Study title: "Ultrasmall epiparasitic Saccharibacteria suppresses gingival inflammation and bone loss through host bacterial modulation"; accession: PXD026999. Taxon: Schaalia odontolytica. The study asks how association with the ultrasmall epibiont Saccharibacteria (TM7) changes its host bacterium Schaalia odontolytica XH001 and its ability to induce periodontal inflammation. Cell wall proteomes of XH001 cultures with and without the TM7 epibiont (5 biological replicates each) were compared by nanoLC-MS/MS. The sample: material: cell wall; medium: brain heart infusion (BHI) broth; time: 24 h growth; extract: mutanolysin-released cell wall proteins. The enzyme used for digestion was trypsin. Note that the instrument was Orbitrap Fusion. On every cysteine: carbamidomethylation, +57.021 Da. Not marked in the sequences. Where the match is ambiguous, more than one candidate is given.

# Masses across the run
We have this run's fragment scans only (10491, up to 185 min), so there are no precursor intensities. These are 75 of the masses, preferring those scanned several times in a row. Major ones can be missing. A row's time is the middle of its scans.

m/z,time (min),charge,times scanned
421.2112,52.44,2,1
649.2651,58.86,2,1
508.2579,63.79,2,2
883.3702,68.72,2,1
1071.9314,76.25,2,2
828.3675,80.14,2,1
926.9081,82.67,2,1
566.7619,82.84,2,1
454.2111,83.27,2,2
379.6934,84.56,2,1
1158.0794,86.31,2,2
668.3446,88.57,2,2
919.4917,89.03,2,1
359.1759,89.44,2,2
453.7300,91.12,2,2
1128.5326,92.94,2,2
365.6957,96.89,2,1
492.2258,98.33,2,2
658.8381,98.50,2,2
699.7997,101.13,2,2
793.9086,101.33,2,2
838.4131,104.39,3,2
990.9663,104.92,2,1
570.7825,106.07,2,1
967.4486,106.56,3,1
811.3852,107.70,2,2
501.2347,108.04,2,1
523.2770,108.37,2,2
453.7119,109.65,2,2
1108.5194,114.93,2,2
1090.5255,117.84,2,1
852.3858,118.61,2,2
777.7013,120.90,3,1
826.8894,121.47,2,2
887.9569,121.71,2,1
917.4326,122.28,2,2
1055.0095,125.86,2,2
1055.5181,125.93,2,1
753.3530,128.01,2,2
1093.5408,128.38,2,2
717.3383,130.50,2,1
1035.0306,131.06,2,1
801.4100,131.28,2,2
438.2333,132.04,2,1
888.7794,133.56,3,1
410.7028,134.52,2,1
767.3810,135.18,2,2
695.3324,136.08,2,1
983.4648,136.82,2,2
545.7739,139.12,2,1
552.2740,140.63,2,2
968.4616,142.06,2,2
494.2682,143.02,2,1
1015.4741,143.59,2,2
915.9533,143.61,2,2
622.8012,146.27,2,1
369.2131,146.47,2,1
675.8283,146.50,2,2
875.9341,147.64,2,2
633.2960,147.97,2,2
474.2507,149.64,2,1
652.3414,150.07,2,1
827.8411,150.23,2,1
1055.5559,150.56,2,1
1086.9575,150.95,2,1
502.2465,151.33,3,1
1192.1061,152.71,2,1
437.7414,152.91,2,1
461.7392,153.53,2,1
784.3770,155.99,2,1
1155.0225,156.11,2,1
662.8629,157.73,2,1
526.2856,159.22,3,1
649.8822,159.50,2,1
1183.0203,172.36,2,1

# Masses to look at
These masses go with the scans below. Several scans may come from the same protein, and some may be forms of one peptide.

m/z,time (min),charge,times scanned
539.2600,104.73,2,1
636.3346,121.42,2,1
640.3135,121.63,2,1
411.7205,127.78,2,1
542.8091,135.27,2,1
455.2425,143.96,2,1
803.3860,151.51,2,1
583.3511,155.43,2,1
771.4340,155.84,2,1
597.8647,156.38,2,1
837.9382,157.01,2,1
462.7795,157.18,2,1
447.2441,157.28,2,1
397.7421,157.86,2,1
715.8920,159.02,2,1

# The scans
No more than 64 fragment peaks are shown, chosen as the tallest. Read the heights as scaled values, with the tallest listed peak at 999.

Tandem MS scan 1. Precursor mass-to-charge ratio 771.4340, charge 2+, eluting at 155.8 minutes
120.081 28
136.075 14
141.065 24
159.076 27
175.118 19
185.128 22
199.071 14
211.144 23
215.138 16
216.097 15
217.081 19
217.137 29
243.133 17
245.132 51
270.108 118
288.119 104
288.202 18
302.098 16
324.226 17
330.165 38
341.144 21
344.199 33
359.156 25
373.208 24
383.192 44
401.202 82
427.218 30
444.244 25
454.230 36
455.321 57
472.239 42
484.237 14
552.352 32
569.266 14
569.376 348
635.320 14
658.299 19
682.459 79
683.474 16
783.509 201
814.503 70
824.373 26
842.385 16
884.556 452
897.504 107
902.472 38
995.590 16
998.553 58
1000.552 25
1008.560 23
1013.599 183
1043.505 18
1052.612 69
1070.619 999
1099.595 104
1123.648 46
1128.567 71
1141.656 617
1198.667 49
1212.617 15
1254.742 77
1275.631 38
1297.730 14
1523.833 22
Ranked matches:
1) ASELAGETTIPAIIR, almost certain, 99%
Source protein: Chromosome partitioning protein ParB (APY09_02605, A0A0V8RZB6)
Peaks accounted for: 175.12 [y1], 288.20 [y2], 569.38 [y5], 682.46 [y6], 783.51 [y7], 884.56 [y8], 1013.60 [y9], 1070.62 [y10], 1141.66 [y11], 1254.74 [y12], 159.08 [b2], 288.12 [b3], 401.20 [b4], 472.24 [b5], 658.30 [b7], 552.35 [y5-NH3], 995.59 [y9-H2O], 1052.61 [y10-H2O], 1123.65 [y11-H2O], 141.07 [b2-H2O], 270.11 [b3-H2O], 383.19 [b4-H2O], 454.23 [b5-H2O], 842.39 [b9-H2O], 373.21 [a4], 444.24 [a5], 185.13 [int. LA], 199.07 [int. SE-H2O], 211.14 [int. IP], 215.14 [int. TI], 217.08 [int. SE], 243.13 [int. EL], 330.17 [int. SEL], 359.16 [int. AGET]

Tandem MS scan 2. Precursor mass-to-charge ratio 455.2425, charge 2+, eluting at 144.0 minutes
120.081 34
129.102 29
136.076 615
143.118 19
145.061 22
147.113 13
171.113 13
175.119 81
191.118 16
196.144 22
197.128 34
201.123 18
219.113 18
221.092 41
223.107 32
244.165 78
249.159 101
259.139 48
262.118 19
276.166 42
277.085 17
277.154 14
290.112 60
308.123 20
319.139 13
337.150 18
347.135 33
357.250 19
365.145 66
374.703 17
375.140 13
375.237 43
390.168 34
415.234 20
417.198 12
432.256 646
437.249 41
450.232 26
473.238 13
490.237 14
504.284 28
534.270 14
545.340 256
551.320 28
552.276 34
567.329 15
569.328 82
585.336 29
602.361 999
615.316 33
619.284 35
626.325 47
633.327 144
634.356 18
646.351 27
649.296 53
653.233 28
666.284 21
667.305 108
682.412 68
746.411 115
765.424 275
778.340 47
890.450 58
Ranked matches:
1) YLEM(ox)LPK, almost certain, 99%
Source protein: Band 7 domain-containing protein (APY09_08300, A0A0V8RR50)
Peaks accounted for: 147.11 [y1], 244.17 [y2], 357.25 [y3], 504.28 [y4], 633.33 [y5], 746.41 [y6], 277.15 [b2], 129.10 [y1-H2O], 569.33 [y5-CH4SO], 615.32 [y5-H2O], 682.41 [y6-CH4SO], 249.16 [a2], 390.17 [int. LEM(ox)], 136.08 [imm. Y]

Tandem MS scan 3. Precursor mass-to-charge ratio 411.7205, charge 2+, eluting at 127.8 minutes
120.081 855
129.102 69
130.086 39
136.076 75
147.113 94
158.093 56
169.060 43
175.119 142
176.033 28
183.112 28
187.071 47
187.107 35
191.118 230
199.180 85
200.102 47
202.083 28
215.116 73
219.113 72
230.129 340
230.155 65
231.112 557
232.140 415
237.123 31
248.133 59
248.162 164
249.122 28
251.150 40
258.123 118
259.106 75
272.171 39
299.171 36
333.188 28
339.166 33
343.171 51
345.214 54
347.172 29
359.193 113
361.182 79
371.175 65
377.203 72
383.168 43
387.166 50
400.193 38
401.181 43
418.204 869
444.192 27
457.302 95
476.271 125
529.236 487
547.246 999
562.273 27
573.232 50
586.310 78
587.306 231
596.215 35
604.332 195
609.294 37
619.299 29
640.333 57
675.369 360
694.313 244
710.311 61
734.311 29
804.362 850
Ranked matches:
1) FAQVETK, almost certain, 99%
Source protein: Amidohydrolase family protein (FOC40_07275, A0A857A7V7)
Peaks accounted for: 147.11 [y1], 248.16 [y2], 377.20 [y3], 476.27 [y4], 604.33 [y5], 675.37 [y6], 219.11 [b2], 347.17 [b3], 129.10 [y1-H2O], 130.09 [y1-NH3], 359.19 [y3-H2O], 230.13 [y4-NH3^2+], 587.31 [y5-NH3], 191.12 [a2], 299.17 [int. AQV], 120.08 [imm. F]

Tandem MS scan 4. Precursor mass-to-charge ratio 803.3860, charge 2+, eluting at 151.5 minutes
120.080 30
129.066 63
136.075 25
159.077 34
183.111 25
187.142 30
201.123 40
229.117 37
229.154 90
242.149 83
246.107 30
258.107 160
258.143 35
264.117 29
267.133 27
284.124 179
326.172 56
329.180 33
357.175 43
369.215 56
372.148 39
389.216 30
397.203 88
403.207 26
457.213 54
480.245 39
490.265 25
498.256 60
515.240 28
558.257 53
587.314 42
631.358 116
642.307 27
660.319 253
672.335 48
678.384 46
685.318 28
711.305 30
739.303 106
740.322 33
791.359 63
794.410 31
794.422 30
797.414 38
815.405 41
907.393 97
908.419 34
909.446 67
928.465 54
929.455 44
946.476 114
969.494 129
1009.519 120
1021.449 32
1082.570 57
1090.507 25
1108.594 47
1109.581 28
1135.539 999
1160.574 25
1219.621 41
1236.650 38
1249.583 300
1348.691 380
Ranked matches:
1) IQFTPDLMPADITGS, highly likely, 90%
Source protein: Magnesium chelatase subunit I (NCTC9935_00172, A0A2X0VLH8)
Peaks accounted for: 264.12 [y3], 660.32 [y7], 791.36 [y8], 242.15 [b2], 389.22 [b3], 490.27 [b4], 587.31 [b5], 946.48 [b8], 246.11 [y3-H2O], 642.31 [y7-H2O], 685.32 [b6-NH3], 797.41 [b7-H2O], 928.47 [b8-H2O], 120.08 [imm. F]

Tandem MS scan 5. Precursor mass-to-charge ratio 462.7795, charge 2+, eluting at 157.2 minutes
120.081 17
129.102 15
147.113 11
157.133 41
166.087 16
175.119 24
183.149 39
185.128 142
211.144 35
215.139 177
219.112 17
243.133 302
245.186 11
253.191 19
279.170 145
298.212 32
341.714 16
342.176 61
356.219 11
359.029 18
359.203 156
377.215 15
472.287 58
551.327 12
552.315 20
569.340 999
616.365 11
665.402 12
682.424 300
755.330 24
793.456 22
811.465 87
Ranked matches:
1) LELPLPSR, almost certain, 99%
Source protein: Magnesium chelatase subunit I (NCTC9935_00172, A0A2X0VLH8)
Peaks accounted for: 175.12 [y1], 359.20 [y3], 472.29 [y4], 569.34 [y5], 682.42 [y6], 341.71 [y6^2+], 811.47 [y7], 243.13 [b2], 356.22 [b3], 342.18 [y3-NH3], 551.33 [y5-H2O], 552.32 [y5-NH3], 665.40 [y6-NH3], 793.46 [y7-H2O], 215.14 [a2], 183.15 [int. LP-CO], 211.14 [int. LP]

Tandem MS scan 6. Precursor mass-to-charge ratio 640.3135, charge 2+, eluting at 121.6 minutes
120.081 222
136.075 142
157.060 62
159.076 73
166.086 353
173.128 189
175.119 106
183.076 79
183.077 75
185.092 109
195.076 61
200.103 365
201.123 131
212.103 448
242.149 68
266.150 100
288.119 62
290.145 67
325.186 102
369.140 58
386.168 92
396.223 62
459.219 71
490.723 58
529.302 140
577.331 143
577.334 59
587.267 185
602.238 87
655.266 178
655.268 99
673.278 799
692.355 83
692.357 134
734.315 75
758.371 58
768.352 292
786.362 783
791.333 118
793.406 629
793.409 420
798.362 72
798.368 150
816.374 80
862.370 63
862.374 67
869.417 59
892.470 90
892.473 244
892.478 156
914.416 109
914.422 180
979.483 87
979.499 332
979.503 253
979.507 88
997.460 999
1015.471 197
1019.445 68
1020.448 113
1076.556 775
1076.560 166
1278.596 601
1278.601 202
Ranked matches:
1) AQGESEAIQTVF, almost certain, 99%
Source protein: Band 7 domain-containing protein (APY09_08300, A0A0V8RR50)
Peaks accounted for: 166.09 [y1], 200.10 [b2], 386.17 [b4], 602.24 [b6], 673.28 [b7], 786.36 [b8], 914.42 [b9], 1015.47 [b10], 183.08 [b2-NH3], 369.14 [b4-NH3], 655.27 [b7-H2O], 768.35 [b8-H2O], 997.46 [b10-H2O], 758.37 [a8], 288.12 [int. SEA], 120.08 [imm. F]

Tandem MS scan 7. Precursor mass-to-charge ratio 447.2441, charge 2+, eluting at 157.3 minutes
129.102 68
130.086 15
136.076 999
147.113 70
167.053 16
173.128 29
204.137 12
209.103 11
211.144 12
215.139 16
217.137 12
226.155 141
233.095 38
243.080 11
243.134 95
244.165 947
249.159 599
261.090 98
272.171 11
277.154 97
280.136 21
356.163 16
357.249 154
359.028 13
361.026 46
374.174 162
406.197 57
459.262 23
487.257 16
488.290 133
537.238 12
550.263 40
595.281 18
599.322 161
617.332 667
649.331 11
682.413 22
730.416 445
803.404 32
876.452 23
Relative to scan 2, the neutral mass is about 16.00 Da lighter. The peaks in common include scan 2's b2, y1, y2 and y3. Moved by the same mass: scan 2's y4 to 488.29, y5 to 617.33, y6 to 730.42.
Ranked matches:
1) YLEMLPK, almost certain, 99%
Source protein: Band 7 domain-containing protein (APY09_08300, A0A0V8RR50)
Peaks accounted for: 147.11 [y1], 244.17 [y2], 357.25 [y3], 488.29 [y4], 617.33 [y5], 730.42 [y6], 277.15 [b2], 406.20 [b3], 537.24 [b4], 129.10 [y1-H2O], 130.09 [y1-NH3], 226.16 [y2-H2O], 599.32 [y5-H2O], 249.16 [a2], 211.14 [int. LP], 215.14 [int. LE-CO], 233.10 [int. EM-CO], 243.08 [int. EM-H2O], 243.13 [int. LE], 261.09 [int. EM], 356.16 [int. LEM-H2O], 374.17 [int. LEM], 487.26 [int. LEML], 136.08 [imm. Y]

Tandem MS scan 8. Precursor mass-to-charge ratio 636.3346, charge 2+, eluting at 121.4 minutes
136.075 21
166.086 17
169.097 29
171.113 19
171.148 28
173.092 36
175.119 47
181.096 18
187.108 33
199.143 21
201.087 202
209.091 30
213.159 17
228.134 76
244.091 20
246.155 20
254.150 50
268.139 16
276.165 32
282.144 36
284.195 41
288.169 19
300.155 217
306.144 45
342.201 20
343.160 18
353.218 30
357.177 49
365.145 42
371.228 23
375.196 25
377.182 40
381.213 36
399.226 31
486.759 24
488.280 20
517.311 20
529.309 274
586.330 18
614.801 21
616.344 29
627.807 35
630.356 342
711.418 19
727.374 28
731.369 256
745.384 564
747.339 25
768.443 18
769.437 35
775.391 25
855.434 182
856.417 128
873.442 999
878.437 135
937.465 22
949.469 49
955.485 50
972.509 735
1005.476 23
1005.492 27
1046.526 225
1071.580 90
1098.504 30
Ranked matches:
1) EAVVQDTPGVTR, almost certain, 99%
Source protein: GTPase Der (der, A0A2I1I2U2)
Peaks accounted for: 175.12 [y1], 276.17 [y2], 529.31 [y5], 630.36 [y6], 745.38 [y7], 873.44 [y8], 972.51 [y9], 486.76 [y9^2+], 1071.58 [y10], 201.09 [b2], 300.16 [b3], 399.23 [b4], 727.37 [y7-H2O], 855.43 [y8-H2O], 856.42 [y8-NH3], 955.49 [y9-NH3], 282.14 [b3-H2O], 381.21 [b4-H2O], 173.09 [a2], 371.23 [a4], 171.11 [int. AV], 171.15 [int. VV-CO], 199.14 [int. VV], 228.13 [int. VQ], 244.09 [int. QD], 254.15 [int. PGV], 343.16 [int. VQD]

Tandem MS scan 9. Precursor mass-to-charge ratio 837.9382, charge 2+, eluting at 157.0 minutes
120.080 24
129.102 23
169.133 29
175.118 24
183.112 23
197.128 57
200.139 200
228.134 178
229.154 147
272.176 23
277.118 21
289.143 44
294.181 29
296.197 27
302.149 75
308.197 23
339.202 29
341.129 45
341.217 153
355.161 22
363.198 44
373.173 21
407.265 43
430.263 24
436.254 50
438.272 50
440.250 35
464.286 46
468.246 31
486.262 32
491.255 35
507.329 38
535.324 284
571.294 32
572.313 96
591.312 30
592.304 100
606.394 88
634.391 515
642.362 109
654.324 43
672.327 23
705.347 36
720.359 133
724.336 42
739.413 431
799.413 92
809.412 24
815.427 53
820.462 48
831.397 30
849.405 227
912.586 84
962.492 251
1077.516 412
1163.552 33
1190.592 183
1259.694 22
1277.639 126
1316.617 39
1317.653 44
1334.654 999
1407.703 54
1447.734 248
Ranked matches:
1) NLIGSLDLEQTQTSR, almost certain, 99%
Source protein: Band 7 domain-containing protein (APY09_08300, A0A0V8RR50)
Peaks accounted for: 175.12 [y1], 363.20 [y3], 491.26 [y4], 592.30 [y5], 720.36 [y6], 849.41 [y7], 962.49 [y8], 1077.52 [y9], 1190.59 [y10], 1277.64 [y11], 1334.65 [y12], 1447.73 [y13], 228.13 [b2], 341.22 [b3], 831.40 [y7-H2O], 468.25 [b5-NH3], 200.14 [a2], 373.17 [int. GSLD]

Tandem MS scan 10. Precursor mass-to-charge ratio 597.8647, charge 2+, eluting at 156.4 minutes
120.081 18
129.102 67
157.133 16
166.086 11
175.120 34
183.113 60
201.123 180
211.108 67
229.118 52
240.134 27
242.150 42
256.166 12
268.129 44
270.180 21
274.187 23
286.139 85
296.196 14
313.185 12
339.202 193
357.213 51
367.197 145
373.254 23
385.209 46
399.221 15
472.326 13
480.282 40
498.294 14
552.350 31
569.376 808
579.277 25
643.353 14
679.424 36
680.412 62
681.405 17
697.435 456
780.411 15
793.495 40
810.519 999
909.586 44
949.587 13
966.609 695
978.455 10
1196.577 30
Ranked matches:
1) EVGVLQPVVVR, almost certain, 99%
Source protein: Chromosome partitioning protein ParB (APY09_02605, A0A0V8RZB6)
Peaks accounted for: 175.12 [y1], 274.19 [y2], 373.25 [y3], 472.33 [y4], 569.38 [y5], 697.44 [y6], 810.52 [y7], 909.59 [y8], 966.61 [y9], 229.12 [b2], 286.14 [b3], 385.21 [b4], 498.29 [b5], 552.35 [y5-NH3], 680.41 [y6-NH3], 793.50 [y7-NH3], 949.59 [y9-NH3], 211.11 [b2-H2O], 268.13 [b3-H2O], 367.20 [b4-H2O], 480.28 [b5-H2O], 201.12 [a2], 357.21 [a4], 242.15 [int. LQ], 256.17 [int. VGV], 270.18 [int. GVL], 296.20 [int. PVV], 339.20 [int. LQP]

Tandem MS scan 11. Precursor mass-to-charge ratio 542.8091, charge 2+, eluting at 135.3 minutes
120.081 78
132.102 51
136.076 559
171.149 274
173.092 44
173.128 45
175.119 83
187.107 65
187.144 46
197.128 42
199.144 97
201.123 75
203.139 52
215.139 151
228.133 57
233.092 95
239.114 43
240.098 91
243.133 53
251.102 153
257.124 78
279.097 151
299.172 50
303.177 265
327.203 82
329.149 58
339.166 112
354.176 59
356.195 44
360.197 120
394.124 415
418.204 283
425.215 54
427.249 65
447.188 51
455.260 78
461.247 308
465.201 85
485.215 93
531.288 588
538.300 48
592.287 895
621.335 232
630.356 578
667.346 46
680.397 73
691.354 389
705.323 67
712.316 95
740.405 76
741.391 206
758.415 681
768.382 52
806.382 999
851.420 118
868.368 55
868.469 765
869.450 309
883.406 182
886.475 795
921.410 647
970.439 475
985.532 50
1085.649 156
Ranked matches:
1) VVQQVIDAGR, almost certain, 99%
Source protein: GTPase Der (der, A0A2I1I2U2)
Peaks accounted for: 175.12 [y1], 303.18 [y3], 418.20 [y4], 531.29 [y5], 630.36 [y6], 758.42 [y7], 886.48 [y8], 199.14 [b2], 327.20 [b3], 455.26 [b4], 740.41 [y7-H2O], 741.39 [y7-NH3], 868.47 [y8-H2O], 869.45 [y8-NH3], 171.15 [a2], 356.20 [int. VQQ]

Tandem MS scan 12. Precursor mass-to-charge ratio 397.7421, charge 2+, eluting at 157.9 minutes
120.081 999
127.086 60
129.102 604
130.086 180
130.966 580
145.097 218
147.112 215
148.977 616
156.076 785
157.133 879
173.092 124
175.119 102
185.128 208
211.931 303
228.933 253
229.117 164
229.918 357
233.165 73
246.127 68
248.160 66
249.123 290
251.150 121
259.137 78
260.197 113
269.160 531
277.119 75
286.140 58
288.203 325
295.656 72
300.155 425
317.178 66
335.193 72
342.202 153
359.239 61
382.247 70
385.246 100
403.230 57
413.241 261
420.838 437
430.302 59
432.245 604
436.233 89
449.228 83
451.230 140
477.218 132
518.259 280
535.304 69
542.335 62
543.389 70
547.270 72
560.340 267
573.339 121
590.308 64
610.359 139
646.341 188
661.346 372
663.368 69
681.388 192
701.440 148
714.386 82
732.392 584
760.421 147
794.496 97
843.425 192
Ranked matches:
1) IADLILH, almost certain, 98%
Source protein: Chromosome partitioning protein ParB (APY09_02605, A0A0V8RZB6)
Peaks accounted for: 156.08 [y1], 269.16 [y2], 382.25 [y3], 610.36 [y5], 681.39 [y6], 185.13 [b2], 300.16 [b3], 413.24 [b4], 251.15 [y2-H2O], 157.13 [a2], 385.25 [a4], 342.20 [int. DLI]

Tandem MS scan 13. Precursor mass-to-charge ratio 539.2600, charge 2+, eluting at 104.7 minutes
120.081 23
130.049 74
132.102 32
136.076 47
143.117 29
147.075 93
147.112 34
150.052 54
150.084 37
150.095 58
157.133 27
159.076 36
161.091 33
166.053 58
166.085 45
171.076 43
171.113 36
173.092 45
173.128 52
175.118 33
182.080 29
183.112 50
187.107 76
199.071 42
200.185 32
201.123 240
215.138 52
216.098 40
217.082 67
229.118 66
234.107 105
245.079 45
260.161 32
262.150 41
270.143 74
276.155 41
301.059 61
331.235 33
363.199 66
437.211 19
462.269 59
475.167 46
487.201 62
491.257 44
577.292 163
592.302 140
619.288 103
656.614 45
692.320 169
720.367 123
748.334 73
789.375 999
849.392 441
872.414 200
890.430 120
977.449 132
Against scan 9, the neutral mass is about 597.36 Da lighter. Recurring here: that scan's y1, y3, y4, y5, y6 and y7.
Ranked matches:
1) DLEQTQTSR, almost certain, 99%
Source protein: Band 7 domain-containing protein (APY09_08300, A0A0V8RR50)
Peaks accounted for: 175.12 [y1], 262.15 [y2], 363.20 [y3], 491.26 [y4], 592.30 [y5], 720.37 [y6], 849.39 [y7], 229.12 [b2], 201.12 [a2]

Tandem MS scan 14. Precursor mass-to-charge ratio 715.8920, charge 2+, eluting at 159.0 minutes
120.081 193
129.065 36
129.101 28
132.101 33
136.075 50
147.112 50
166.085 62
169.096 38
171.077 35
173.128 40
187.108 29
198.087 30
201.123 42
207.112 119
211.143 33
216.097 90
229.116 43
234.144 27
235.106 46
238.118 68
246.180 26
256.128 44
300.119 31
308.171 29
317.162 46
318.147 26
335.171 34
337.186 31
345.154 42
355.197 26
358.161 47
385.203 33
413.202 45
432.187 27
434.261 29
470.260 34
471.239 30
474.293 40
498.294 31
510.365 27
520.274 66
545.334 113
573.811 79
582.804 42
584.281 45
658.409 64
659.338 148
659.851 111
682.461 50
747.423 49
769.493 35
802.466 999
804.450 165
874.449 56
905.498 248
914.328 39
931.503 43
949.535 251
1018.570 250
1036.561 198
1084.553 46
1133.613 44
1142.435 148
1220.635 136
Ranked matches:
1) LPSDLTGALESISK, almost certain, 99%
Source protein: Band 7 domain-containing protein (APY09_08300, A0A0V8RR50)
Peaks accounted for: 147.11 [y1], 234.14 [y2], 434.26 [y4], 747.42 [y7], 804.45 [y8], 905.50 [y9], 1018.57 [y10], 1133.61 [y11], 1220.64 [y12], 659.34 [y13^2+], 211.14 [b2], 413.20 [b4], 1084.55 [b11], 129.10 [y1-H2O], 300.12 [int. PSD]

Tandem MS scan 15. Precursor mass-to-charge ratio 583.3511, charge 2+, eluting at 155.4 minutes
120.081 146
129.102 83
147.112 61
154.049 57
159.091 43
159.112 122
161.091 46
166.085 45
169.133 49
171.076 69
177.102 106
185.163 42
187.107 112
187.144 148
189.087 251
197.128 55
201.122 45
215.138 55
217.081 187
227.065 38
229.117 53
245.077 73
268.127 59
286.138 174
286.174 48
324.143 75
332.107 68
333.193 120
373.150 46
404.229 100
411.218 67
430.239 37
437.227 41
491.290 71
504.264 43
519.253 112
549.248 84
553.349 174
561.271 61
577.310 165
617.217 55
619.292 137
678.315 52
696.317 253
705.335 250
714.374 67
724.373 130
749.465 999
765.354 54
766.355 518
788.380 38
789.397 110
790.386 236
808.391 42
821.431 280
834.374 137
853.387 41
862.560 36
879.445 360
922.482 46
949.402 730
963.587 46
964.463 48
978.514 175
Ranked matches:
1) TTTLPVPLPAR, more likely than not, 70%
Source protein: Formate-dependent phosphoribosylglycinamide formyltransferase (purT, A0A0V8RQJ9), if the peptide is right
Peaks accounted for: 553.35 [y5], 749.47 [y7], 862.56 [y8], 963.59 [y9], 286.14 [b3-H2O]

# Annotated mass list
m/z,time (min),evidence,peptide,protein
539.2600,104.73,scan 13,DLEQTQTSR,Band 7 domain-containing protein (A0A0V8RR50)
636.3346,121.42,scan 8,EAVVQDTPGVTR,der
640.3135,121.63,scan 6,AQGESEAIQTVF,Band 7 domain-containing protein (A0A0V8RR50)
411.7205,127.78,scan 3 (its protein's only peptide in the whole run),FAQVETK,Amidohydrolase family protein (A0A857A7V7) (rests on one peptide)
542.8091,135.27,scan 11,VVQQVIDAGR,der
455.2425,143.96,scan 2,YLEM(ox)LPK,Band 7 domain-containing protein (A0A0V8RR50)
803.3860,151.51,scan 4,IQFTPDLMPADITGS,Magnesium chelatase subunit I (A0A2X0VLH8)
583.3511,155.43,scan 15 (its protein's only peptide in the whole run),TTTLPVPLPAR (uncertain),"purT, if the peptide is right (rests on one peptide)"
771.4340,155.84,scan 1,ASELAGETTIPAIIR,Chromosome partitioning protein ParB (A0A0V8RZB6)
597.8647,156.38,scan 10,EVGVLQPVVVR,Chromosome partitioning protein ParB (A0A0V8RZB6)
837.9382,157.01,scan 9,NLIGSLDLEQTQTSR,Band 7 domain-containing protein (A0A0V8RR50)
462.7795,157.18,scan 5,LELPLPSR,Magnesium chelatase subunit I (A0A2X0VLH8)
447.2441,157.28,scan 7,YLEMLPK,Band 7 domain-containing protein (A0A0V8RR50)
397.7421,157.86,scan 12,IADLILH,Chromosome partitioning protein ParB (A0A0V8RZB6)
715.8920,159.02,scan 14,LPSDLTGALESISK,Band 7 domain-containing protein (A0A0V8RR50)

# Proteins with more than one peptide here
- Scans 1, 10 and 12: 3 peptides of Chromosome partitioning protein ParB (APY09_02605, A0A0V8RZB6). These scans cover residues 187-197, 231-245 and 422-428 of its 428 residues.
- Scans 2, 6, 7, 9, 13 and 14: 5 peptides of Band 7 domain-containing protein (APY09_08300, A0A0V8RR50). These scans cover residues 128-142, 254-265, 282-288 and 300-313 of its 319 residues.
- Scans 4 and 5: 2 peptides of Magnesium chelatase subunit I (NCTC9935_00172, A0A2X0VLH8). These scans cover residues 162-176 and 265-272 of its 411 residues.
- Scans 8 and 11: 2 peptides of GTPase Der (der, A0A2I1I2U2). These scans cover residues 106-117 and 359-368 of its 518 residues.